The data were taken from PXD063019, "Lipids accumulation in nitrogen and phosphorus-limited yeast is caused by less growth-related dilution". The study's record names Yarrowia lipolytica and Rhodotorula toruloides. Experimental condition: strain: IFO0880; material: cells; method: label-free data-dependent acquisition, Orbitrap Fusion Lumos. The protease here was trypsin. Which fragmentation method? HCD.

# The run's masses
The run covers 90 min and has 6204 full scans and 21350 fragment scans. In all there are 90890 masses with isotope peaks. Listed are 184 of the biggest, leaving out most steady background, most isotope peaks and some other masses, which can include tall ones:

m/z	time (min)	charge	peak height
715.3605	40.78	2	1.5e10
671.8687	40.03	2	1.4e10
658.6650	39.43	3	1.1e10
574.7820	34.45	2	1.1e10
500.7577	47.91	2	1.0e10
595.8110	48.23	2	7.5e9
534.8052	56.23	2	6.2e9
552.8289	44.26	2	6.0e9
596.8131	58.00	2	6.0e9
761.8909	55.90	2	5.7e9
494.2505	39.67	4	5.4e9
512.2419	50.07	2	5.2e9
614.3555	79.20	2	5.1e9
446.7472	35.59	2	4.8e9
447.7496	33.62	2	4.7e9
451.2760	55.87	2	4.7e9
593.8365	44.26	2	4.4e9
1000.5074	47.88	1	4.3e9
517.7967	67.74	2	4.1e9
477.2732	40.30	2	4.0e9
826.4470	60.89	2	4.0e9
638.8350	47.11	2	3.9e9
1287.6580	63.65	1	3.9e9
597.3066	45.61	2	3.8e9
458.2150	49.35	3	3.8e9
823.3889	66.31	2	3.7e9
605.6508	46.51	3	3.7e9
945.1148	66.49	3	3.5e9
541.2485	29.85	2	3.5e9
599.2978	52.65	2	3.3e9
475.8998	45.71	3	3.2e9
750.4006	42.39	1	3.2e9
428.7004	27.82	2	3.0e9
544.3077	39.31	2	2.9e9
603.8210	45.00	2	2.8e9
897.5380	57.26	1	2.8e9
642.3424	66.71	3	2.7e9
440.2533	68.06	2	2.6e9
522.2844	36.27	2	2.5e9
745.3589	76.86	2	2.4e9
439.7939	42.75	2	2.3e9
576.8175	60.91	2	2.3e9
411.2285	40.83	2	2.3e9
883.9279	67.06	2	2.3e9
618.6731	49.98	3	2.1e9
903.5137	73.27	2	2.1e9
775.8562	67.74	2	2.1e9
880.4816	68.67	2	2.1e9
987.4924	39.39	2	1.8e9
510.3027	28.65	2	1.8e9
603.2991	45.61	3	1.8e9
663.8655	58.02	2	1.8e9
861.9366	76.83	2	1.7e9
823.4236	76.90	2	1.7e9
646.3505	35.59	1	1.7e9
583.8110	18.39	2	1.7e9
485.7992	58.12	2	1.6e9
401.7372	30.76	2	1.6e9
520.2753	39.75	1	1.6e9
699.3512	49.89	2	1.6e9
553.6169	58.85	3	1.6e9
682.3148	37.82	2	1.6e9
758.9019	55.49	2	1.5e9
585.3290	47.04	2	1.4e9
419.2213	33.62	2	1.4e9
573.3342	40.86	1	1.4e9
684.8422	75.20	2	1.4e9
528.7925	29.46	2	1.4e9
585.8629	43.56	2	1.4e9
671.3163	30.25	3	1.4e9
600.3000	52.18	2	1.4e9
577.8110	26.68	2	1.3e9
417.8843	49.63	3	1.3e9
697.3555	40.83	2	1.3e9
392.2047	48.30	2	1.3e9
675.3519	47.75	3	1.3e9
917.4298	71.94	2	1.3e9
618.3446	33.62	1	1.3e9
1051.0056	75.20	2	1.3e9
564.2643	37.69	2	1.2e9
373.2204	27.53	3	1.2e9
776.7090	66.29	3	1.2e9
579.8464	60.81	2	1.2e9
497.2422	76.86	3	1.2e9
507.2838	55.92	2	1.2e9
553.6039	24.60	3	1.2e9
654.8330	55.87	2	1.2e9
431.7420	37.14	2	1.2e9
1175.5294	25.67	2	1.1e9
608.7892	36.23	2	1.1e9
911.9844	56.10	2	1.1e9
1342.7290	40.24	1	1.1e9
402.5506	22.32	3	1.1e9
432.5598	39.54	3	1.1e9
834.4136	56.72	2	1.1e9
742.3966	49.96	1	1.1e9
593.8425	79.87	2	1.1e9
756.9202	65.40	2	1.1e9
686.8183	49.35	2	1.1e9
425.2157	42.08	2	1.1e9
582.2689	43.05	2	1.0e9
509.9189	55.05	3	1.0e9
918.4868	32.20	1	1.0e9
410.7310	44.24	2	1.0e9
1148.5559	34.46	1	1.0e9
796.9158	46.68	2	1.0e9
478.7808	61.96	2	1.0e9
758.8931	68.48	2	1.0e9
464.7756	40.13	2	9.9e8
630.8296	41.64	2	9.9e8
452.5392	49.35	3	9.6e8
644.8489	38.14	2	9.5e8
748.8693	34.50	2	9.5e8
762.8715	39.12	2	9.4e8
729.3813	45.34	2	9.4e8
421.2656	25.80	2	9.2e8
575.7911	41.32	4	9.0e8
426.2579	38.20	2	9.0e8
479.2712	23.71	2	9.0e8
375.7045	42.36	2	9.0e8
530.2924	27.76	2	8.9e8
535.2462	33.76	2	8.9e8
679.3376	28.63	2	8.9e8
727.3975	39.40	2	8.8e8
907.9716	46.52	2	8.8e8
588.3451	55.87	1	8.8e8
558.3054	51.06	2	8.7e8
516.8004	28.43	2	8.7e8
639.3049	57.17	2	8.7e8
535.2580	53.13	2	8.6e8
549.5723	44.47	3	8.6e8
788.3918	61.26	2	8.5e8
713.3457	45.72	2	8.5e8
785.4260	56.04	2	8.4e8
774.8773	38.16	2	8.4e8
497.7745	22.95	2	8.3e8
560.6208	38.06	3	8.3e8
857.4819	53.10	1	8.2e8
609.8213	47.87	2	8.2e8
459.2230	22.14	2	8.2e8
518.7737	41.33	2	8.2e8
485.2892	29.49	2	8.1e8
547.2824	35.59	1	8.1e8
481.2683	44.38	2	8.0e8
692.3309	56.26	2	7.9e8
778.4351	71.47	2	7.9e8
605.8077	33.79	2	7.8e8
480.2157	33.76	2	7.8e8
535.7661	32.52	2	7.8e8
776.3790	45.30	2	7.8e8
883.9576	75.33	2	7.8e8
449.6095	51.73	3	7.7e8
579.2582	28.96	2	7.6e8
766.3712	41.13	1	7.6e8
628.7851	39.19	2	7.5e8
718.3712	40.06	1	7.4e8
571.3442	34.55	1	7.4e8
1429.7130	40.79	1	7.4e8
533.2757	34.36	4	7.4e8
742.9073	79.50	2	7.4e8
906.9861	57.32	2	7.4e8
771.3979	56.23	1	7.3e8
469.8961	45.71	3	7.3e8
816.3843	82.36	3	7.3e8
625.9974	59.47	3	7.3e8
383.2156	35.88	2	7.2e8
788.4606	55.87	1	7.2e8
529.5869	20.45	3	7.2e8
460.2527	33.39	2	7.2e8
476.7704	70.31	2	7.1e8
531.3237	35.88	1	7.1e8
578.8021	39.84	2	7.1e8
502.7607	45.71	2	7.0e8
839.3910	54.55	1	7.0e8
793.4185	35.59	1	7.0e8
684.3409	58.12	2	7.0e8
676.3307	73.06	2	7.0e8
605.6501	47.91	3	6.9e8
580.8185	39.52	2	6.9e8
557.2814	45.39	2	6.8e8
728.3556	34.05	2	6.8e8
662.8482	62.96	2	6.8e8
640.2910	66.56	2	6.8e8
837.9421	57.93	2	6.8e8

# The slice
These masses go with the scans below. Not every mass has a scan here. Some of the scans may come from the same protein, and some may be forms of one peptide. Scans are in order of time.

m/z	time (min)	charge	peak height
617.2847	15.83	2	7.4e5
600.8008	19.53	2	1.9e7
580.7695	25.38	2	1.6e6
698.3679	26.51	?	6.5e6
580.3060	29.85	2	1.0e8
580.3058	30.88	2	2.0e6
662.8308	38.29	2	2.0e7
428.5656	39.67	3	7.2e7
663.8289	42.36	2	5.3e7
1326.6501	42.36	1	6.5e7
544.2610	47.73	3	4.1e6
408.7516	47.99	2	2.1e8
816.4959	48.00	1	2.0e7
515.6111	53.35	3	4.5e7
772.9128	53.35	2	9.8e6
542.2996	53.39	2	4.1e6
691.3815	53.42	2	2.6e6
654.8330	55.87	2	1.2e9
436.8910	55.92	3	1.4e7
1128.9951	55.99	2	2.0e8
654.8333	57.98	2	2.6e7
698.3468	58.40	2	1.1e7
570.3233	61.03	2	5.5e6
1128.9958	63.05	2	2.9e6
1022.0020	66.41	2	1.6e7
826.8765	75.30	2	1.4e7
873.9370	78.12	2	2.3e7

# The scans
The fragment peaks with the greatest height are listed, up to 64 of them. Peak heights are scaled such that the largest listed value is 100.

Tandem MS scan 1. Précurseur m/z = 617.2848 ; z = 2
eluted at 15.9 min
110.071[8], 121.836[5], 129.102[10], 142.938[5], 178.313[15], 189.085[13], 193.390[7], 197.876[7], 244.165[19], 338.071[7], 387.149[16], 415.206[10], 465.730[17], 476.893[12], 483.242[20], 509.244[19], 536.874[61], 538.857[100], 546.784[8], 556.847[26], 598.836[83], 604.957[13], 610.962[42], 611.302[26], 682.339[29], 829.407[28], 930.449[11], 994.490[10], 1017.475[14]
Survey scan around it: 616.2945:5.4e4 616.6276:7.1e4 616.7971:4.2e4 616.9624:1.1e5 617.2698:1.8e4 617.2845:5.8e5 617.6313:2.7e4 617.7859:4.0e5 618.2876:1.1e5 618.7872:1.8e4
What each peak is: 110.07 = imm H | 189.09 = a2 | 387.15 = b4-H2O | 415.21 = y7²⁺ | 465.73 = y8²⁺ | 483.24 = y4 | 509.24 = y9²⁺ | 611.30 = y5 | 682.34 = y6 | 829.41 = y7 | 930.45 = y8 | 1017.48 = y9
Candidate sequences:
1) DTSTFAQGHNR: very likely
Source protein: BY PROTMAP: gi|472587421|gb|EMS24920.1| DNA helicase [Rhodosporidium toruloides NP11] gi|647401353|emb|CDR47527.1| RHTO0S14e04874g1_1 [Rhodosporidium toruloides] (FGENESH: predicted gene_2.698, A0A0K3C9X3)

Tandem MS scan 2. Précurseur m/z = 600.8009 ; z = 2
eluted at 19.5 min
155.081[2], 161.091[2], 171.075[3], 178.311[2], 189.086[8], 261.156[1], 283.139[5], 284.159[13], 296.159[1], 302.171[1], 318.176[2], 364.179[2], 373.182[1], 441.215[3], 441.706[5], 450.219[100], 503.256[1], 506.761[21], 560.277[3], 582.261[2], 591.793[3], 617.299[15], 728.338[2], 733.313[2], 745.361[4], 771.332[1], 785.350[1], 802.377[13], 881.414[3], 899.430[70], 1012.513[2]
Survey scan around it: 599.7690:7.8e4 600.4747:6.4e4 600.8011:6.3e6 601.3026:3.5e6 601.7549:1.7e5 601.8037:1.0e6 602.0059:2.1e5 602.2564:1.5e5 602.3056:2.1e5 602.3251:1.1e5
What each peak is: 155.08 = internal-PG | 161.09 = a2 | 171.08 = b2-H2O | 189.09 = b2 | 261.16 = y3 | 283.14 = internal-PGQ | 284.16 = b3-H2O | 302.17 = b3 | 318.18 = y4 | 373.18 = y9²⁺ | 441.71 = y11-NH3²⁺ | 450.22 = y11²⁺ | 503.26 = y6 | 506.76 = y12²⁺ | 560.28 = y7 | 591.79 = precursor-H2O²⁺ | 617.30 = y8 | 745.36 = y9 | 785.35 = y10-NH3 | 802.38 = y10 | 899.43 = y11 | 1012.51 = y12
Candidate sequences:
1) TSLPGQGGGQGGGK: near certain
Source protein: Ubiquitin carboxyl-terminal hydrolase (AAT19DRAFT_16171, A0A2T0A5X8)

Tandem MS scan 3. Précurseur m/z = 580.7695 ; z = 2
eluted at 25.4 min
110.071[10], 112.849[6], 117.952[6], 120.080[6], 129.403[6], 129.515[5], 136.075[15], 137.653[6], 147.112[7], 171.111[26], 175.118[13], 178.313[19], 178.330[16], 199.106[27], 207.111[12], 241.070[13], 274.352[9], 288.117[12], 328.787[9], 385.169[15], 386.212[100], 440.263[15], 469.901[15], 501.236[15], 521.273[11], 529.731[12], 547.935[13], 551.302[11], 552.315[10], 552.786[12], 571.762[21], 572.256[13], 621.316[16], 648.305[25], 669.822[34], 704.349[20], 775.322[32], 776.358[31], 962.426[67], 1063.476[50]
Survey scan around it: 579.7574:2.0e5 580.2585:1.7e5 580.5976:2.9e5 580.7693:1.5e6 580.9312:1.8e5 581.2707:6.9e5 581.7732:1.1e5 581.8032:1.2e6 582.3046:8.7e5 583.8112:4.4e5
What each peak is: no assignments
Candidate sequences: none found

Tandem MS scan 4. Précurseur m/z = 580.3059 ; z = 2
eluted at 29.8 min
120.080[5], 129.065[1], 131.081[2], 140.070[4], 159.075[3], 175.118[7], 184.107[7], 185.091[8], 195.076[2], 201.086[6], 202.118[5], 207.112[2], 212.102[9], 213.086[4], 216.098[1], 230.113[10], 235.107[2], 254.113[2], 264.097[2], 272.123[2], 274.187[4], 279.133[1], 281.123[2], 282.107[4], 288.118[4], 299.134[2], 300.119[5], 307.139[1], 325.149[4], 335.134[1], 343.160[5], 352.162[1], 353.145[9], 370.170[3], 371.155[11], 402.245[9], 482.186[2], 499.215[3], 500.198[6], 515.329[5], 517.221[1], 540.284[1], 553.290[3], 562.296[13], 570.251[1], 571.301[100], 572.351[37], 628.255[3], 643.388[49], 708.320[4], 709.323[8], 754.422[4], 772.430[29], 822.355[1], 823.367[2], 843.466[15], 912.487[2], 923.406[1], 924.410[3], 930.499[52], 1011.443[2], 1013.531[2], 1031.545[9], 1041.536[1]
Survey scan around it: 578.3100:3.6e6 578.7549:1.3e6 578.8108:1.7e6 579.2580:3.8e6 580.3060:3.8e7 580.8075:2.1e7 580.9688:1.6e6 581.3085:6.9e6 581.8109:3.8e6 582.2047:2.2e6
What each peak is: 129.07 = internal-AG | 131.08 = internal-SA-CO | 159.08 = internal-SA | 175.12 = y1 | 201.09 = internal-AE | 202.12 = a2 | 212.10 = b2-H2O | 213.09 = b2-NH3 | 230.11 = b2 | 254.11 = internal-AEA-H2O | 272.12 = internal-AEA | 274.19 = y2 | 288.12 = internal-SAE | 299.13 = b3-H2O | 300.12 = b3-NH3 | 370.17 = b4-H2O | 371.16 = b4-NH3 | 402.25 = y3 | 499.22 = b5-H2O | 500.20 = b5-NH3 | 515.33 = y4 | 517.22 = b5 | 570.25 = b6-H2O | 571.30 = precursor-H2O²⁺ | 572.35 = y5 | 628.26 = b7-NH3 | 643.39 = y6 | 754.42 = y7-H2O | 772.43 = y7 | 843.47 = y8 | 912.49 = y9-H2O | 930.50 = y9 | 1013.53 = y10-H2O | 1031.55 = y10
Candidate sequences:
1) QTSAEAGLQVR: near certain
Source protein: Uncharacterized protein (FGENESH: predicted gene_17.113, A0A0K3CP54)

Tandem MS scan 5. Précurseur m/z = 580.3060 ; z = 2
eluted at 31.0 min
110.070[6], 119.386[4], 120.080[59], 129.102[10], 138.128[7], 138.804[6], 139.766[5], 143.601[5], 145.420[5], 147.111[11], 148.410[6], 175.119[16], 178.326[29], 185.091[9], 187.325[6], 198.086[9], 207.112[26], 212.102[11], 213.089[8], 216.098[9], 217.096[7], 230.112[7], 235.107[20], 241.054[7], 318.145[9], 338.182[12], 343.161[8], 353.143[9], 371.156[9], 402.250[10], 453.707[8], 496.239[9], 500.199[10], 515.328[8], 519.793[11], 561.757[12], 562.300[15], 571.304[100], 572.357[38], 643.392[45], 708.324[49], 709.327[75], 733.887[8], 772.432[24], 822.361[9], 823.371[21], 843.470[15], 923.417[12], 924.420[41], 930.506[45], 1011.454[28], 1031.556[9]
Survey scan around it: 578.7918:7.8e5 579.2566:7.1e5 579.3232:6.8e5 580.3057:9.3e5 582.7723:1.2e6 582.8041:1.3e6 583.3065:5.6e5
The same precursor as scan 4. The peaks in common include that scan's y3, y4, y5, y6, y7, y8, y9 and y10.
What each peak is: 175.12 = y1 | 212.10 = b2-H2O | 213.09 = b2-NH3 | 230.11 = b2 | 371.16 = b4-NH3 | 402.25 = y3 | 500.20 = b5-NH3 | 515.33 = y4 | 571.30 = precursor-H2O²⁺ | 572.36 = y5 | 643.39 = y6 | 772.43 = y7 | 843.47 = y8 | 930.51 = y9 | 1031.56 = y10
Candidate sequences:
1) QTSAEAGLQVR: near certain
Source protein: Uncharacterized protein (FGENESH: predicted gene_17.113, A0A0K3CP54)

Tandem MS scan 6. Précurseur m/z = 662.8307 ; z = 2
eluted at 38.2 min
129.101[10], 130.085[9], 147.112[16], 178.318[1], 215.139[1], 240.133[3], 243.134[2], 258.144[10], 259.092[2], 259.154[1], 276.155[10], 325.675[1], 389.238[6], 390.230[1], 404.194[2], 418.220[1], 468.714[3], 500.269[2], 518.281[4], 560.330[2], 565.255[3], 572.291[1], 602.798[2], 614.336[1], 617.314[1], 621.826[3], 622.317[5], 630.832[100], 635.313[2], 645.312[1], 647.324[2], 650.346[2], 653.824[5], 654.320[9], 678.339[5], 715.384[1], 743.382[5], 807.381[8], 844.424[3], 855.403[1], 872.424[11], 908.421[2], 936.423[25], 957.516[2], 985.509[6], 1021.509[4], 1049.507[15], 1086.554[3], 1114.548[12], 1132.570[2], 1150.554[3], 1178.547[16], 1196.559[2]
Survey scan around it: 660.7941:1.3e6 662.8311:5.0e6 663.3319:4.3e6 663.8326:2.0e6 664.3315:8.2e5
What each peak is: 129.10 = y1-H2O | 130.09 = y1-NH3 | 147.11 = y1 | 215.14 = internal-IE-CO | 243.13 = internal-IE | 258.14 = y2-H2O | 259.09 = internal-EE | 276.16 = y2 | 389.24 = y3 | 404.19 = b6²⁺ | 418.22 = b3 | 468.71 = b7²⁺ | 500.27 = y4-H2O | 518.28 = y4 | 565.26 = b4 | 614.34 = b5-CH4SO | 630.83 = precursor-CH4SO²⁺ | 647.32 = y5 | 650.35 = a5 | 653.82 = precursor-H2O²⁺ | 654.32 = precursor-NH3²⁺ | 678.34 = b5 | 743.38 = y6-NH3 | 807.38 = b6 | 872.42 = b7-CH4SO | 936.42 = b7 | 985.51 = b8-CH4SO | 1021.51 = a8 | 1049.51 = b8 | 1114.55 = b9-CH4SO | 1150.55 = a9 | 1178.55 = b9
Candidate sequences:
1) RFNM[+15.9949]IEELEK: near certain
Source protein: Lysine--tRNA ligase (FGENESH: predicted gene_2.35, A0A0K3C937)

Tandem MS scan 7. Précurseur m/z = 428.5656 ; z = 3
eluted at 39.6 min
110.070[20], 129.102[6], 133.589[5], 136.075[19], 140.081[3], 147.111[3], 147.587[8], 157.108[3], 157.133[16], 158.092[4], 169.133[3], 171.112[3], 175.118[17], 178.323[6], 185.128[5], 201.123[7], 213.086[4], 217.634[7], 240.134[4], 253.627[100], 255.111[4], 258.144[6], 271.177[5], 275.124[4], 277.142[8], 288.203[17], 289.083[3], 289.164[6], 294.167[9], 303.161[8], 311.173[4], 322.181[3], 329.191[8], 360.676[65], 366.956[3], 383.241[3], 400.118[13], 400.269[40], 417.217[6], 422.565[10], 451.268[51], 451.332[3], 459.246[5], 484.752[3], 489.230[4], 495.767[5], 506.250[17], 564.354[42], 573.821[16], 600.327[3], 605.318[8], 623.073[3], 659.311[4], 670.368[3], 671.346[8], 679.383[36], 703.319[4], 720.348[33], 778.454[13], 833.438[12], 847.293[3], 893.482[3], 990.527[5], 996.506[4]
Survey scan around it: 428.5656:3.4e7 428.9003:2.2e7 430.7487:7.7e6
What each peak is: 110.07 = imm H | 136.08 = imm Y | 147.59 = b2²⁺ | 157.11 = y1-H2O | 158.09 = y1-NH3 | 175.12 = y1 | 213.09 = internal-PD | 253.63 = b4²⁺ | 271.18 = y2-NH3 | 277.14 = b2-NH3 | 288.20 = y2 | 294.17 = b2 | 303.16 = b5²⁺ | 360.68 = b6²⁺ | 417.22 = b7²⁺ | 422.57 = precursor-H2O³⁺ | 451.27 = y3 | 489.23 = b4-NH3 | 495.77 = y8²⁺ | 506.25 = b4 | 564.35 = y4 | 573.82 = y9²⁺ | 605.32 = b5 | 679.38 = y5 | 703.32 = b6-NH3 | 720.35 = b6 | 778.45 = y6 | 833.44 = b7 | 893.48 = y7 | 990.53 = y8 | 996.51 = b8
Candidate sequences:
1) HRPDVDLYLR: near certain
Source protein: Uncharacterized protein (FGENESH: predicted gene_17.113, A0A0K3CP54)

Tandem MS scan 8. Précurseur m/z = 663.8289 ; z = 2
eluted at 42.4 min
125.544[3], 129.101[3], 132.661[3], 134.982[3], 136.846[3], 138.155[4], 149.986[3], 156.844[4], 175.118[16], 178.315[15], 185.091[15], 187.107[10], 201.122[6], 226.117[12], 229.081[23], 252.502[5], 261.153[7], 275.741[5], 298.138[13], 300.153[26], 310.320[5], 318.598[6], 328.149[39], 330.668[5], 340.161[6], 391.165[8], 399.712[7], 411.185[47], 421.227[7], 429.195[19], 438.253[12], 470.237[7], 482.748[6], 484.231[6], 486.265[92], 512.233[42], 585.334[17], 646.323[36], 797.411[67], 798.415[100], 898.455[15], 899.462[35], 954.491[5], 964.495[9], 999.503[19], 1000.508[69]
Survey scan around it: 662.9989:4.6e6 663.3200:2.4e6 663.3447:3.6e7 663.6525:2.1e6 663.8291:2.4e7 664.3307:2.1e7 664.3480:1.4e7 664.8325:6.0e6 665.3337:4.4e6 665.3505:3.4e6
What each peak is: 129.10 = y1-H2O | 201.12 = internal-VT | 226.12 = internal-PQ | 229.08 = b2 | 261.15 = y2 | 300.15 = a3 | 328.15 = b3 | 340.16 = internal-PQN | 411.19 = b4-H2O | 429.20 = b4 | 486.27 = y4 | 512.23 = b5-H2O | 585.33 = y5 | 797.41 = y7 | 898.46 = y8 | 999.50 = y9
Candidate sequences:
1) [+42.0106]-ADVTTPDVPQNK: near certain
Source protein: Lysine--tRNA ligase (FGENESH: predicted gene_2.35, A0A0K3C937)

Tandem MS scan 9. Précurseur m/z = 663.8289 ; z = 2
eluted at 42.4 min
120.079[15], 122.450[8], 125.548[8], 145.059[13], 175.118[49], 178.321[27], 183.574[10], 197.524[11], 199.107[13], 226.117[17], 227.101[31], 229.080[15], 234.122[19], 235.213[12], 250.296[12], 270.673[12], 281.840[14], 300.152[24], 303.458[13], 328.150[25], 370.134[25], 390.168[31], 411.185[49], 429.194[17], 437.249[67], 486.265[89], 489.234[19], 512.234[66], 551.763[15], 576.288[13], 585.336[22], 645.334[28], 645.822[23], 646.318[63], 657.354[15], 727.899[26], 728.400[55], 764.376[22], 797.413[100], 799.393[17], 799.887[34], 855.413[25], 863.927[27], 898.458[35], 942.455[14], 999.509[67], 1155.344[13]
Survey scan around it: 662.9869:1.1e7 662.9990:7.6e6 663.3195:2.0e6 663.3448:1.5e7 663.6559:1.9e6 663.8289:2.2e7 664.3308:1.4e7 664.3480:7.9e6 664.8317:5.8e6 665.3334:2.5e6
Same precursor as scan 8 and at about the same time. Shared peaks include scan 8's b2, b3, b4, y4, y5, y7, y8 and y9.
What each peak is: 229.08 = b2 | 300.15 = a3 | 328.15 = b3 | 411.19 = b4-H2O | 429.19 = b4 | 486.27 = y4 | 512.23 = b5-H2O | 585.34 = y5 | 797.41 = y7 | 898.46 = y8 | 999.51 = y9
Candidate sequences:
1) [+42.0106]-ADVTTPDVPQNK: near certain
Source protein: Lysine--tRNA ligase (FGENESH: predicted gene_2.35, A0A0K3C937)

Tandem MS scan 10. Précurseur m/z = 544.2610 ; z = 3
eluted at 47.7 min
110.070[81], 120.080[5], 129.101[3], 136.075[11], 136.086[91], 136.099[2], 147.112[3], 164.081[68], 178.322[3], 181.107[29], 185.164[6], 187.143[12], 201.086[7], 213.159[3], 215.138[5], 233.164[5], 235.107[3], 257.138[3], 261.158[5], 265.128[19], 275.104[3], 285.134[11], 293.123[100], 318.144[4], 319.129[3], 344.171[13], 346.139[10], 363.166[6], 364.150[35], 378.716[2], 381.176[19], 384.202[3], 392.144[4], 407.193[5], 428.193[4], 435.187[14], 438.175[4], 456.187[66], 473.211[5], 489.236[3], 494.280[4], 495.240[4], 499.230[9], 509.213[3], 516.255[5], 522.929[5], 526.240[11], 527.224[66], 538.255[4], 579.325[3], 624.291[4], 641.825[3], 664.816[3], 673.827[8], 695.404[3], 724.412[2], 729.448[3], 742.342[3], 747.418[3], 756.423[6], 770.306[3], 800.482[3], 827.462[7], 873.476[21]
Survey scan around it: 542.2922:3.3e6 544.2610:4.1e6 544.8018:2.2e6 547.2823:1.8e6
What each peak is: 110.07 = imm H | 120.08 = imm F | 129.10 = y1-H2O | 147.11 = y1 | 257.14 = a2 | 285.13 = b2 | 384.20 = b3 | 407.19 = y3 | 495.24 = y12³⁺ | 522.93 = precursor-CH4SO³⁺ | 538.26 = precursor-H2O³⁺ | 624.29 = y10²⁺ | 641.83 = y11-CH4SO²⁺ | 664.82 = y11-H2O²⁺ | 673.83 = y11²⁺ | 724.41 = b6 | 742.34 = y12²⁺ | 770.31 = y6
Candidate sequences:
1) FHVLNLHTM[+15.9949]DEMK: very likely
Source protein: BY PROTMAP: gi|342321662|gb|EGU13594.1| putative Ribosomal large subunit assembly and maintenance-related protein [Rhodotorula glutinis ATCC 204091] (FGENESH: predicted gene_3.648, A0A0K3CGQ4)

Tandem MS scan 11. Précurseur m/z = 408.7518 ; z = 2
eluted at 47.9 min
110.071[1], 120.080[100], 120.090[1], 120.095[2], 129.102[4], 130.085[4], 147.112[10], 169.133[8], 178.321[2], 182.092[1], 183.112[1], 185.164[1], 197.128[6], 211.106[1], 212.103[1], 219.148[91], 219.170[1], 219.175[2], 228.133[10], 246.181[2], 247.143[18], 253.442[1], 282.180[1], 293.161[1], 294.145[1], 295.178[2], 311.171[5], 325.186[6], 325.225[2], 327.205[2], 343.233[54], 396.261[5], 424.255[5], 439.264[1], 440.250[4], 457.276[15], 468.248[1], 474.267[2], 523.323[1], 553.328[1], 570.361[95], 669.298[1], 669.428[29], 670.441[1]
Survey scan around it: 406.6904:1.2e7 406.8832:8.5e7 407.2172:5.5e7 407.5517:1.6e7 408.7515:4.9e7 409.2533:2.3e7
What each peak is: 120.08 = imm F | 129.10 = y1-H2O | 130.09 = y1-NH3 | 147.11 = y1 | 169.13 = internal-PV-CO | 197.13 = internal-PV | 212.10 = internal-NP | 219.15 = a2 | 228.13 = internal-LN | 246.18 = y2 | 247.14 = b2 | 311.17 = internal-NPV | 325.19 = internal-LNP | 325.23 = y3-H2O | 327.21 = internal-VLN | 343.23 = y3 | 424.26 = internal-VLNP | 439.26 = y4-H2O | 440.25 = y4-NH3 | 457.28 = y4 | 474.27 = b4 | 553.33 = y5-NH3 | 570.36 = y5 | 669.43 = y6
Candidate sequences:
1) FVLNPVK: near certain
Source protein: BY PROTMAP: gi|342321662|gb|EGU13594.1| putative Ribosomal large subunit assembly and maintenance-related protein [Rhodotorula glutinis ATCC 204091] (FGENESH: predicted gene_3.648, A0A0K3CGQ4)

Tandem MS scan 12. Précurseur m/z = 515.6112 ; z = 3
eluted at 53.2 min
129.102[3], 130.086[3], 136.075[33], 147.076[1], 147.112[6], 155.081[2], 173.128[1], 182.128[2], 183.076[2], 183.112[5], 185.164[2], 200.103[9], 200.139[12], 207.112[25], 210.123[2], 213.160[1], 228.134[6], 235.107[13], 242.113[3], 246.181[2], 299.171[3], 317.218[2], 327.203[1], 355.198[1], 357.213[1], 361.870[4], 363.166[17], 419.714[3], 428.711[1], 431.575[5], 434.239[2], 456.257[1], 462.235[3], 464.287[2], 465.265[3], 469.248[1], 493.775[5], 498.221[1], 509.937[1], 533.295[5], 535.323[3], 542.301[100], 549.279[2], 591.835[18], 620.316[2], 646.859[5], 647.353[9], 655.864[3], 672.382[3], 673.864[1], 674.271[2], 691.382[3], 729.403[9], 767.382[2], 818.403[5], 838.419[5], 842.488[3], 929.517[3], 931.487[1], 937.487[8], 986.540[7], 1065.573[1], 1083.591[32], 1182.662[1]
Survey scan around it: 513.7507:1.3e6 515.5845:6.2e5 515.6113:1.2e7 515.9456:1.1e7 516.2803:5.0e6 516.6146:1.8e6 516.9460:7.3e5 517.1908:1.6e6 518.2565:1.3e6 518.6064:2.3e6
What each peak is: 129.10 = y1-H2O | 130.09 = y1-NH3 | 136.08 = imm Y | 147.11 = y1 | 155.08 = internal-PG | 200.10 = internal-AQ | 200.14 = internal-QV-CO | 207.11 = a2 | 228.13 = internal-QV | 235.11 = b2 | 242.11 = internal-PGS | 246.18 = y2 | 299.17 = internal-AQV | 317.22 = y3 | 355.20 = internal-PGSL | 363.17 = b3 | 434.24 = a4 | 456.26 = y9-H2O²⁺ | 462.24 = b4 | 464.29 = y4 | 465.27 = y9²⁺ | 493.78 = y10²⁺ | 509.94 = precursor-NH3³⁺ | 533.30 = y11-H2O²⁺ | 535.32 = y5 | 542.30 = y11²⁺ | 549.28 = internal-PGSLGH | 591.84 = y12²⁺ | 646.86 = y13-H2O²⁺ | 647.35 = y13-NH3²⁺ | 655.86 = y13²⁺ | 672.38 = y6 | 691.38 = y14²⁺ | 729.40 = y7 | 842.49 = y8 | 929.52 = y9 | 986.54 = y10 | 1083.59 = y11 | 1182.66 = y12
Candidate sequences:
1) YAQVPGSLGHAFAVK: near certain
Source protein: Uncharacterized protein (FGENESH: predicted gene_17.113, A0A0K3CP54)

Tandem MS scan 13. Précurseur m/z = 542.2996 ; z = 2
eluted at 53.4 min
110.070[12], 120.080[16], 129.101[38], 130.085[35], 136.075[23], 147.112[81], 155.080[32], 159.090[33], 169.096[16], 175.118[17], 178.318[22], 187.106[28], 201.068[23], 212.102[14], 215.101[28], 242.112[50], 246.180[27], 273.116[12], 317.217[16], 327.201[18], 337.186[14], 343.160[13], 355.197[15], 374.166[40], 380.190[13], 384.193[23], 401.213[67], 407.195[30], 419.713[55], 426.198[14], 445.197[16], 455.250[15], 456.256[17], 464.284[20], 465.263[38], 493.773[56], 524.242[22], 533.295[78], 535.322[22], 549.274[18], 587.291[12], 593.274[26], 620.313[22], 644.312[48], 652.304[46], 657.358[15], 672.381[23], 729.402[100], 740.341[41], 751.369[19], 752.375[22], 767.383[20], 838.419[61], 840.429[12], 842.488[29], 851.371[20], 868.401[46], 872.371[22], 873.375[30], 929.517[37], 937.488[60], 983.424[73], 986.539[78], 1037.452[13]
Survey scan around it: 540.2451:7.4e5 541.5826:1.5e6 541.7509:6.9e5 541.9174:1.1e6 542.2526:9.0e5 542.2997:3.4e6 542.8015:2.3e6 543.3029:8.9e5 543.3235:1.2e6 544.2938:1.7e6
Relative to scan 12, the neutral mass is about 461.23 Da lighter. Shared peaks include scan 12's y5, y6, y7, y8, y9, y9²⁺, y10 and y10²⁺.
What each peak is: 110.07 = imm H | 120.08 = imm F | 129.10 = y1-H2O | 130.09 = y1-NH3 | 147.11 = y1 | 155.08 = b2 | 242.11 = b3 | 246.18 = y2 | 317.22 = y3 | 327.20 = a4 | 337.19 = b4-H2O | 355.20 = b4 | 384.19 = b8²⁺ | 419.71 = b9²⁺ | 456.26 = y9-H2O²⁺ | 464.28 = y4 | 465.26 = y9²⁺ | 493.77 = y10²⁺ | 533.30 = precursor-H2O²⁺ | 535.32 = y5 | 549.27 = b6 | 620.31 = b7 | 672.38 = y6 | 729.40 = y7 | 767.38 = b8 | 838.42 = b9 | 842.49 = y8 | 929.52 = y9 | 937.49 = b10 | 986.54 = y10
Candidate sequences:
1) PGSLGHAFAVK: near certain
Source protein: Uncharacterized protein (FGENESH: predicted gene_17.113, A0A0K3CP54)

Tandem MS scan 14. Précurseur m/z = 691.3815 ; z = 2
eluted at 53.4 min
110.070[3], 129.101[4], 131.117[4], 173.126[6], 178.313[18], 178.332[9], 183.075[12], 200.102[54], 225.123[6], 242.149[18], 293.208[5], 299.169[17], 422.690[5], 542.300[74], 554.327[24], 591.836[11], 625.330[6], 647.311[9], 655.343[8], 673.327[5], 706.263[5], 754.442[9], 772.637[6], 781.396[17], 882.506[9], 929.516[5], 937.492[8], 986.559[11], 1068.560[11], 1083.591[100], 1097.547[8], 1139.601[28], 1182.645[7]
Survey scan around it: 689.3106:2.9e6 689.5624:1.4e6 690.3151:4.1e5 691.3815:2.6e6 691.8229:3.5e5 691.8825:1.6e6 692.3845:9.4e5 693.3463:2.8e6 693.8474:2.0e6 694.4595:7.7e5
Compared with scan 12, the neutral mass is about 163.06 Da lighter. Shared peaks include that scan's y9, y11, y11²⁺, y12 and y12²⁺. Moved by the same mass: that scan's b3 to 200.10 (b2 here), b4 to 299.17 (b3 here).
What each peak is: 110.07 = imm H | 129.10 = y1-H2O | 183.08 = b2-NH3 | 200.10 = b2 | 299.17 = b3 | 542.30 = y11²⁺ | 591.84 = y12²⁺ | 929.52 = y9 | 1083.59 = y11 | 1182.65 = y12
Candidate sequences:
1) AQVPGSLGHAFAVK: very likely
Source protein: Uncharacterized protein (FGENESH: predicted gene_17.113, A0A0K3CP54)

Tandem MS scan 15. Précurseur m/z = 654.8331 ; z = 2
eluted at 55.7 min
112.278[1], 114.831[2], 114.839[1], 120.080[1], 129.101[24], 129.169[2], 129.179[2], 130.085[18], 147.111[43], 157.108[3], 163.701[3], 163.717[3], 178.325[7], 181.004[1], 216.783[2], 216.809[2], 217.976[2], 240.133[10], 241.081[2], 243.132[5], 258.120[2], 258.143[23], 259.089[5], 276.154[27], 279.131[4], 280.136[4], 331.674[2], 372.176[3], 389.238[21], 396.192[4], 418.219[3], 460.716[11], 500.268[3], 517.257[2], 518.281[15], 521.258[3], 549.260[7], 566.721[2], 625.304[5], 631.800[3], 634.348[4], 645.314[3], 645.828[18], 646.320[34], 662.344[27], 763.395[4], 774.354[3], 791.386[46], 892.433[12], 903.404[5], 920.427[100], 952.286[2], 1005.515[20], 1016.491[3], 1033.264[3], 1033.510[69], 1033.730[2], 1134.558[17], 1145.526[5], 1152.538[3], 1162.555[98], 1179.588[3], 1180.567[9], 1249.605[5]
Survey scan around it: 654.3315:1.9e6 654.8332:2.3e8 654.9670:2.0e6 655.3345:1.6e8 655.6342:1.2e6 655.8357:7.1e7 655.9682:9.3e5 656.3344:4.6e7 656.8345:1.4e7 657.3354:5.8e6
Compared with scan 6, the neutral mass is about 16.00 Da lighter. Shared peaks include scan 6's b3, y1, y2, y3 and y4. Moved by the same mass, divided by the ion's charge: that scan's b4 to 549.26, b5 to 662.34, b6 to 791.39, b6²⁺ to 396.19, b7 to 920.43.
What each peak is: 120.08 = imm F | 129.10 = y1-H2O | 130.09 = y1-NH3 | 147.11 = y1 | 243.13 = internal-IE | 258.14 = y2-H2O | 276.15 = y2 | 331.67 = b5²⁺ | 372.18 = internal-IEE | 389.24 = y3 | 396.19 = b6²⁺ | 418.22 = b3 | 460.72 = b7²⁺ | 500.27 = y4-H2O | 517.26 = b8²⁺ | 518.28 = y4 | 549.26 = b4 | 634.35 = a5 | 645.31 = b5-NH3 | 645.83 = precursor-H2O²⁺ | 646.32 = precursor-NH3²⁺ | 662.34 = b5 | 774.35 = b6-NH3 | 791.39 = b6 | 892.43 = a7 | 903.40 = b7-NH3 | 920.43 = b7 | 1005.52 = a8 | 1016.49 = b8-NH3 | 1033.51 = b8 | 1134.56 = y9-H2O | 1145.53 = b9-NH3 | 1162.56 = b9
Candidate sequences:
1) RFNMIEELEK: near certain
Source protein: Lysine--tRNA ligase (FGENESH: predicted gene_2.35, A0A0K3C937)

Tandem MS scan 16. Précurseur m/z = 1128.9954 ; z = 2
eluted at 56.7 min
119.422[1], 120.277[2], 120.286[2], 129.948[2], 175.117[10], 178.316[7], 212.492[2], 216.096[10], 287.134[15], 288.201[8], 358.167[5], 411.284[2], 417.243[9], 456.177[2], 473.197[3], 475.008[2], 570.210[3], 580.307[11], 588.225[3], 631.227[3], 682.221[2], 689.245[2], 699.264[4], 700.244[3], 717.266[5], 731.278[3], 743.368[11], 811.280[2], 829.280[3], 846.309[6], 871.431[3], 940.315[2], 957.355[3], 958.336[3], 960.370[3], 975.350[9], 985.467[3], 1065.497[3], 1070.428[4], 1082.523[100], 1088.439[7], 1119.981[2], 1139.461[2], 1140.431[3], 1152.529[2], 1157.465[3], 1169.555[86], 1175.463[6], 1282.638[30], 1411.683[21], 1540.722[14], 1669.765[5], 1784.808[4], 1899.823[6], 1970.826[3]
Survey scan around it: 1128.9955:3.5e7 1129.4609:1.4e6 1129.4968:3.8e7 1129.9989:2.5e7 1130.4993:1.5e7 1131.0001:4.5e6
What each peak is: 175.12 = y1 | 216.10 = b2 | 287.13 = b3 | 288.20 = y2 | 358.17 = b4 | 417.24 = y3 | 456.18 = b5-NH3 | 473.20 = b5 | 570.21 = b6-H2O | 580.31 = y4 | 588.23 = b6 | 699.26 = b7-H2O | 700.24 = b7-NH3 | 717.27 = b7 | 743.37 = y5 | 829.28 = b8-NH3 | 846.31 = b8 | 871.43 = y6 | 958.34 = b9-NH3 | 975.35 = b9 | 985.47 = y7 | 1065.50 = y8-NH3 | 1070.43 = b10-H2O | 1082.52 = y8 | 1088.44 = b10 | 1119.98 = precursor-H2O²⁺ | 1152.53 = y9-NH3 | 1157.47 = b11-H2O | 1169.56 = y9 | 1175.46 = b11 | 1282.64 = y10 | 1411.68 = y11 | 1540.72 = y12 | 1669.77 = y13 | 1784.81 = y14 | 1899.82 = y15
Candidate sequences:
1) TNAADDEEELSPNQYYEIR: near certain
Source protein: Lysine--tRNA ligase (FGENESH: predicted gene_2.35, A0A0K3C937)

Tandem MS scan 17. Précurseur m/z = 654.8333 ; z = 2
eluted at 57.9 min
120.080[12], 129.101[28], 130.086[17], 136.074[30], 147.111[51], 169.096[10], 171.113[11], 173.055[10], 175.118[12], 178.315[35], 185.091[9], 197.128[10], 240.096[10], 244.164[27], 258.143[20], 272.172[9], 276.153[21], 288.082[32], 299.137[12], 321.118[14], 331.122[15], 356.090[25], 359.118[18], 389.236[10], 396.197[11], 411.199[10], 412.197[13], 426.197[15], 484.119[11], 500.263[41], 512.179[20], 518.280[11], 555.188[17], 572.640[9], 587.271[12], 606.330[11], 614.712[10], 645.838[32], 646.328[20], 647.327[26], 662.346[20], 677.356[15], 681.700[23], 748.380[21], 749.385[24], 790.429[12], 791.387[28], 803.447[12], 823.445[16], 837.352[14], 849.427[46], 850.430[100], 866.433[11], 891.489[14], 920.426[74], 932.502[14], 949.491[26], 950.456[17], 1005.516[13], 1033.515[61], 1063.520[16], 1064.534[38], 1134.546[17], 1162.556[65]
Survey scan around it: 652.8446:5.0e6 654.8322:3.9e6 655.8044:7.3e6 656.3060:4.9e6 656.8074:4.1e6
The same precursor as scan 15, but 2 min later. Recurring here: that scan's b6²⁺, b7, b8, b9, y1, y2, y3 and y4.
What each peak is: 120.08 = imm F | 129.10 = y1-H2O | 130.09 = y1-NH3 | 147.11 = y1 | 258.14 = y2-H2O | 276.15 = y2 | 389.24 = y3 | 396.20 = b6²⁺ | 500.26 = y4-H2O | 518.28 = y4 | 645.84 = precursor-H2O²⁺ | 646.33 = precursor-NH3²⁺ | 647.33 = y5 | 662.35 = b5 | 791.39 = b6 | 920.43 = b7 | 1005.52 = a8 | 1033.52 = b8 | 1134.55 = y9-H2O | 1162.56 = b9
Candidate sequences:
1) RFNMIEELEK: near certain
Source protein: Lysine--tRNA ligase (FGENESH: predicted gene_2.35, A0A0K3C937)
Probably mixed in: GDDAVTTFPMPR (2+), giving 173.06 = b2 | 175.12 = y1 | 272.17 = y2 | 288.08 = b3 | 359.12 = b4 | 748.38 = y6 | 849.43 = y7

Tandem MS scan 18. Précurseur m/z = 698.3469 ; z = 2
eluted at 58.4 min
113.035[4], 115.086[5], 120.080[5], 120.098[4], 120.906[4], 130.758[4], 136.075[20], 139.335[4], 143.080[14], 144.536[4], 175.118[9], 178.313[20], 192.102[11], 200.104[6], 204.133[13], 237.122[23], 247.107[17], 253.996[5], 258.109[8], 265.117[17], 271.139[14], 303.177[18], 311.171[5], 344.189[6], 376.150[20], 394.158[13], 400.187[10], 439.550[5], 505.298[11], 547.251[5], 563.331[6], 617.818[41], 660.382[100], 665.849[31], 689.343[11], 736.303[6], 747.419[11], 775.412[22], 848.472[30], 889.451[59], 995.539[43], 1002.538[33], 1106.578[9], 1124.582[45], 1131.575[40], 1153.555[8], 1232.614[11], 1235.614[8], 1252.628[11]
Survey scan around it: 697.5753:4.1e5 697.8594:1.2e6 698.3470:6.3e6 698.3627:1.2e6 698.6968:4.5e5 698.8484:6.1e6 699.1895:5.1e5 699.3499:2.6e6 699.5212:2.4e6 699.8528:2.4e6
What each peak is: 120.08 = imm F | 136.08 = imm Y | 175.12 = y1 | 237.12 = a2 | 247.11 = b2-H2O | 265.12 = b2 | 303.18 = y2 | 376.15 = b3-H2O | 394.16 = b3 | 563.33 = y4 | 660.38 = y5 | 689.34 = precursor-H2O²⁺ | 736.30 = b6 | 775.41 = y6 | 889.45 = y7 | 1002.54 = y8 | 1131.58 = y9 | 1232.61 = y10
Candidate sequences:
1) YTELNDPFIQR: near certain
Source protein: Lysine--tRNA ligase (FGENESH: predicted gene_2.35, A0A0K3C937)

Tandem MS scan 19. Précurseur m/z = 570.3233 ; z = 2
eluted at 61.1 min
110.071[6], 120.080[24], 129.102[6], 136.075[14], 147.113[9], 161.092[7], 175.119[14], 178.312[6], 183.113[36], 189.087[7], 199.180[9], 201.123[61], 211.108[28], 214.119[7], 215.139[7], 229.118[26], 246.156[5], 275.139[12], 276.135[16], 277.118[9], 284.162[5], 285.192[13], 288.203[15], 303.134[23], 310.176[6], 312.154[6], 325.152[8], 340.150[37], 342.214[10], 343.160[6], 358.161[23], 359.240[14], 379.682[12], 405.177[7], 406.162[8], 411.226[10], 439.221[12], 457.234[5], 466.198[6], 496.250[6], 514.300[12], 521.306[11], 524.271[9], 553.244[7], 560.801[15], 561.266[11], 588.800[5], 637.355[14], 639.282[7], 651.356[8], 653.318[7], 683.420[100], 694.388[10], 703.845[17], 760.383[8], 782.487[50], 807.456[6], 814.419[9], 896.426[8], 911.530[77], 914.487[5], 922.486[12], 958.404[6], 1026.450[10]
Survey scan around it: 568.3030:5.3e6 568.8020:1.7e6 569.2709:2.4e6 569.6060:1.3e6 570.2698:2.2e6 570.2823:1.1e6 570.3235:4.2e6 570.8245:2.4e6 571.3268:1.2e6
What each peak is: 175.12 = y1 | 201.12 = a2 | 211.11 = b2-H2O | 214.12 = internal-VN | 229.12 = b2 | 285.19 = y5²⁺ | 288.20 = y2 | 325.15 = internal-EVN-H2O | 340.15 = b3-H2O | 342.21 = y6²⁺ | 343.16 = internal-EVN | 358.16 = b3 | 359.24 = y3 | 439.22 = b4-H2O | 457.23 = b4 | 683.42 = y6 | 782.49 = y7 | 911.53 = y8
Candidate sequences:
1) EVEVNPLALR: near certain
Source protein: RHTO0S10e02212g1_1 (RHTO0S_10e02212g, A0A061B4X0)

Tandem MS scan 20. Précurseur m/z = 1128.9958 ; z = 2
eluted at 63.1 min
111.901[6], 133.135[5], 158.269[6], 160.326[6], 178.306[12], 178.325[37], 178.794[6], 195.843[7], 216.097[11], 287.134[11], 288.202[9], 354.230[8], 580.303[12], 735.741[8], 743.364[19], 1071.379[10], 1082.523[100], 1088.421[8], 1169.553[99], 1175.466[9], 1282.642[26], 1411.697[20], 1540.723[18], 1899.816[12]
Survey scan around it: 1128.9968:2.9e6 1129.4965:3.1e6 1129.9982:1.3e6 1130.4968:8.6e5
The same precursor as scan 16, but 6 min later. Recurring here: that scan's y2, y4, y5, y8, y9, y10, y12 and y15.
What each peak is: 216.10 = b2 | 287.13 = b3 | 288.20 = y2 | 580.30 = y4 | 743.36 = y5 | 1082.52 = y8 | 1169.55 = y9 | 1175.47 = b11 | 1282.64 = y10 | 1540.72 = y12 | 1899.82 = y15
Candidate sequences:
1) TNAADDEEELSPNQYYEIR: near certain
Source protein: Lysine--tRNA ligase (FGENESH: predicted gene_2.35, A0A0K3C937)

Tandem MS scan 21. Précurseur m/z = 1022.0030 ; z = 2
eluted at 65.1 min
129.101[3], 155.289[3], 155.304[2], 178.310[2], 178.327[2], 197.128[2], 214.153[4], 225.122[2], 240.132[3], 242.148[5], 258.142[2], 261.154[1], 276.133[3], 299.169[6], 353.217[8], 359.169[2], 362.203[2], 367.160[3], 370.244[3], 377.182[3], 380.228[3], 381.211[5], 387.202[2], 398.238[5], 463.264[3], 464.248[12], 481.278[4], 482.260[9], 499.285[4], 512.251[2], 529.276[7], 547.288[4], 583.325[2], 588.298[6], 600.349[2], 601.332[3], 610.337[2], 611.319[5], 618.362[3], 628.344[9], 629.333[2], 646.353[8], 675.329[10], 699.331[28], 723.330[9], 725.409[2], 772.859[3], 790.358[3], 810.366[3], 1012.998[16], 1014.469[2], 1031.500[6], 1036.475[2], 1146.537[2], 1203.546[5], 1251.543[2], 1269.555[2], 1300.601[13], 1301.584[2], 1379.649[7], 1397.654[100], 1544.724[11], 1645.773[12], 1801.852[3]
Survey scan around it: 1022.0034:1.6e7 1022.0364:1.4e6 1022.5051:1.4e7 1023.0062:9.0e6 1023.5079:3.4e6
What each peak is: 129.10 = y1-H2O | 214.15 = a2 | 225.12 = b2-NH3 | 240.13 = internal-GVT-H2O | 242.15 = b2 | 258.14 = internal-GVT | 261.15 = y2 | 299.17 = b3 | 362.20 = y3 | 367.16 = internal-PPGD | 370.24 = a4 | 380.23 = b4-H2O | 381.21 = b4-NH3 | 398.24 = b4 | 481.28 = b5-H2O | 482.26 = b5-NH3 | 499.29 = b5 | 588.30 = y5 | 618.36 = a6 | 628.34 = b6-H2O | 629.33 = b6-NH3 | 646.35 = b6 | 675.33 = y6 | 699.33 = y13²⁺ | 772.86 = y14²⁺ | 790.36 = y7 | 1013.00 = precursor-H2O²⁺ | 1014.47 = y9-NH3 | 1031.50 = y9 | 1146.54 = y10 | 1203.55 = y11 | 1300.60 = y12 | 1379.65 = y13-H2O | 1397.65 = y13 | 1544.72 = y14 | 1645.77 = y15 | 1801.85 = y17
Candidate sequences:
1) QLGVTFPPGDQLDSPETNK: near certain
Source protein: Lysine--tRNA ligase (FGENESH: predicted gene_2.35, A0A0K3C937)

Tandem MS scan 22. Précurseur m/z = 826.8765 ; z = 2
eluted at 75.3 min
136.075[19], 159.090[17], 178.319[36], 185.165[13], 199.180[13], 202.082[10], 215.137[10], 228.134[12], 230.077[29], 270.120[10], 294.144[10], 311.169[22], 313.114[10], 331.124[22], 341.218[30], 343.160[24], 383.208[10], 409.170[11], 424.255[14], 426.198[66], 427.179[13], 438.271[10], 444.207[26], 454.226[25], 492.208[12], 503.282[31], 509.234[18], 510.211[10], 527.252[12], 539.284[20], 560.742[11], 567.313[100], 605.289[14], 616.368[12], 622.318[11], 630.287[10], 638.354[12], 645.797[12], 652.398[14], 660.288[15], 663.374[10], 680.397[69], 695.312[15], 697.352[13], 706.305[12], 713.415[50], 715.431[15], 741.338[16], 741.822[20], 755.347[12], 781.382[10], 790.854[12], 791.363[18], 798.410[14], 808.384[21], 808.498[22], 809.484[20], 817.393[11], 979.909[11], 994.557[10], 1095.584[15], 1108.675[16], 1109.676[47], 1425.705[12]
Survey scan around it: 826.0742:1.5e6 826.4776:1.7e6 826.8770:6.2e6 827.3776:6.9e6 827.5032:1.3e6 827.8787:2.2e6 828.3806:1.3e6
What each peak is: no assignments
Candidate sequences: unknown

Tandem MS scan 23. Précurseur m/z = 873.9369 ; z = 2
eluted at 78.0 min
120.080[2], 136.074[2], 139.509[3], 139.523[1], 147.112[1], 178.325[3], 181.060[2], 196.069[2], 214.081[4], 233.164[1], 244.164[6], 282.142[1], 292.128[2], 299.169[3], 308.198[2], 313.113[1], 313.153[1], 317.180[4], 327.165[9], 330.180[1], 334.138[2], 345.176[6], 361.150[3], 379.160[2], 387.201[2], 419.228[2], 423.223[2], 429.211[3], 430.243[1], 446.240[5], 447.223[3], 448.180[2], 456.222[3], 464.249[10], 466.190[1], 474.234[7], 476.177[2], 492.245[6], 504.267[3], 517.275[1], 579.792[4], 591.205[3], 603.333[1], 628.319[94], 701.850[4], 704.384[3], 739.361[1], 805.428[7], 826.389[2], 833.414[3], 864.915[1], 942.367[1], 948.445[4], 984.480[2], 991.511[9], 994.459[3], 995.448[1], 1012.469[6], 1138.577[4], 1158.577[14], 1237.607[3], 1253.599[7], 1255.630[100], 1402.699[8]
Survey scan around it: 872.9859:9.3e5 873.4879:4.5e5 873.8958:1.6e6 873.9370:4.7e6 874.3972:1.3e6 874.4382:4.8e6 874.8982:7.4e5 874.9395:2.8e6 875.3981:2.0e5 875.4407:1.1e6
What each peak is: 120.08 = imm F | 147.11 = y1 | 214.08 = b3-H2O | 244.16 = y2 | 308.20 = internal-PPI | 317.18 = a4 | 327.17 = b4-H2O | 345.18 = b4 | 423.22 = internal-PPID | 430.24 = y3 | 464.25 = a5 | 474.23 = b5-H2O | 492.25 = b5 | 517.28 = y4 | 579.79 = y10²⁺ | 628.32 = y11²⁺ | 701.85 = y12²⁺ | 833.41 = y7 | 948.45 = y8 | 1158.58 = y10 | 1255.63 = y11 | 1402.70 = y12
Candidate sequences:
1) GSSLFPPIDTNTSWPK: near certain
Source protein: Ubiquitin carboxyl-terminal hydrolase (AAT19DRAFT_16171, A0A2T0A5X8)
Probably mixed in: ESGGYDFWTTVEEVK (2+), giving 504.27 = y4 | 603.33 = y5 | 704.38 = y6 | 805.43 = y7 | 942.37 = b8 | 991.51 = y8 | 1138.58 = y9 | 1253.60 = y10

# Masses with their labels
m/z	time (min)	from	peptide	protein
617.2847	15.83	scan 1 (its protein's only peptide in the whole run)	DTSTFAQGHNR	BY PROTMAP: gi|472587421|gb|EMS24920.1| DNA helicase [Rhodosporidium toruloides NP11] gi|647401353|emb|CDR47527.1| RHTO0S14e04874g1_1 [Rhodosporidium toruloides] (A0A0K3C9X3) (rests on one peptide)
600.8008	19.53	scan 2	TSLPGQGGGQGGGK	Ubiquitin carboxyl-terminal hydrolase (A0A2T0A5X8)
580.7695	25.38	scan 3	unassigned	-
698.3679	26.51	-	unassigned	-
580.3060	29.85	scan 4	QTSAEAGLQVR	Uncharacterized protein (A0A0K3CP54)
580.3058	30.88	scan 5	QTSAEAGLQVR	Uncharacterized protein (A0A0K3CP54)
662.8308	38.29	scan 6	RFNM[+15.9949]IEELEK	Lysine--tRNA ligase (A0A0K3C937)
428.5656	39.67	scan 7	HRPDVDLYLR	Uncharacterized protein (A0A0K3CP54)
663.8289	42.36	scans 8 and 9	[+42.0106]-ADVTTPDVPQNK	Lysine--tRNA ligase (A0A0K3C937)
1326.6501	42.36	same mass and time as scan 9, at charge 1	[+42.0106]-ADVTTPDVPQNK	Lysine--tRNA ligase (A0A0K3C937)
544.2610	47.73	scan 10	FHVLNLHTM[+15.9949]DEMK	BY PROTMAP: gi|342321662|gb|EGU13594.1| putative Ribosomal large subunit assembly and maintenance-related protein [Rhodotorula glutinis ATCC 204091] (A0A0K3CGQ4)
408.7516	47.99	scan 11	FVLNPVK	BY PROTMAP: gi|342321662|gb|EGU13594.1| putative Ribosomal large subunit assembly and maintenance-related protein [Rhodotorula glutinis ATCC 204091] (A0A0K3CGQ4)
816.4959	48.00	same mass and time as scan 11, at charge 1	FVLNPVK	BY PROTMAP: gi|342321662|gb|EGU13594.1| putative Ribosomal large subunit assembly and maintenance-related protein [Rhodotorula glutinis ATCC 204091] (A0A0K3CGQ4)
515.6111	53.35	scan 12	YAQVPGSLGHAFAVK	Uncharacterized protein (A0A0K3CP54)
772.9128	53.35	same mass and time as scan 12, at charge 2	YAQVPGSLGHAFAVK	Uncharacterized protein (A0A0K3CP54)
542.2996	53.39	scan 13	PGSLGHAFAVK	Uncharacterized protein (A0A0K3CP54)
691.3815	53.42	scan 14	AQVPGSLGHAFAVK	Uncharacterized protein (A0A0K3CP54)
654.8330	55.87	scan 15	RFNMIEELEK	Lysine--tRNA ligase (A0A0K3C937)
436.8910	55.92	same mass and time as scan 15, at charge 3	RFNMIEELEK	Lysine--tRNA ligase (A0A0K3C937)
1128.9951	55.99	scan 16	TNAADDEEELSPNQYYEIR	Lysine--tRNA ligase (A0A0K3C937)
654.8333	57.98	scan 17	RFNMIEELEK	Lysine--tRNA ligase (A0A0K3C937)
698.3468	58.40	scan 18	YTELNDPFIQR	Lysine--tRNA ligase (A0A0K3C937)
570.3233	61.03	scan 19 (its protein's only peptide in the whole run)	EVEVNPLALR	RHTO0S10e02212g1_1 (A0A061B4X0) (rests on one peptide)
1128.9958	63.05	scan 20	TNAADDEEELSPNQYYEIR	Lysine--tRNA ligase (A0A0K3C937)
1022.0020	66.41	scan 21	QLGVTFPPGDQLDSPETNK	Lysine--tRNA ligase (A0A0K3C937)
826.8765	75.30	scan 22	unassigned	-
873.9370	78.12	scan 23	GSSLFPPIDTNTSWPK	Ubiquitin carboxyl-terminal hydrolase (A0A2T0A5X8)

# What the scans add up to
- Scans 2 and 23: 2 peptides of Ubiquitin carboxyl-terminal hydrolase (AAT19DRAFT_16171, A0A2T0A5X8). These scans cover residues 112-127 and 610-623 of its 656 residues.
- Scans 4, 5, 7, 12, 13 and 14: 5 peptides of Uncharacterized protein (FGENESH: predicted gene_17.113, A0A0K3CP54). These scans cover residues 207-221, 622-631 and 858-868 of its 991 residues.
- Scans 6, 8, 9, 15, 16, 17, 18, 20 and 21: 5 peptides of Lysine--tRNA ligase (FGENESH: predicted gene_2.35, A0A0K3C937). These scans cover residues 42-53, 107-125, 447-475 and 553-563 of its 653 residues.
- Scans 10 and 11: 2 peptides of BY PROTMAP: gi|342321662|gb|EGU13594.1| putative Ribosomal large subunit assembly and maintenance-related protein [Rhodotorula glutinis ATCC 204091] (FGENESH: predicted gene_3.648, A0A0K3CGQ4). These scans cover residues 119-131 and 245-251 of its 319 residues.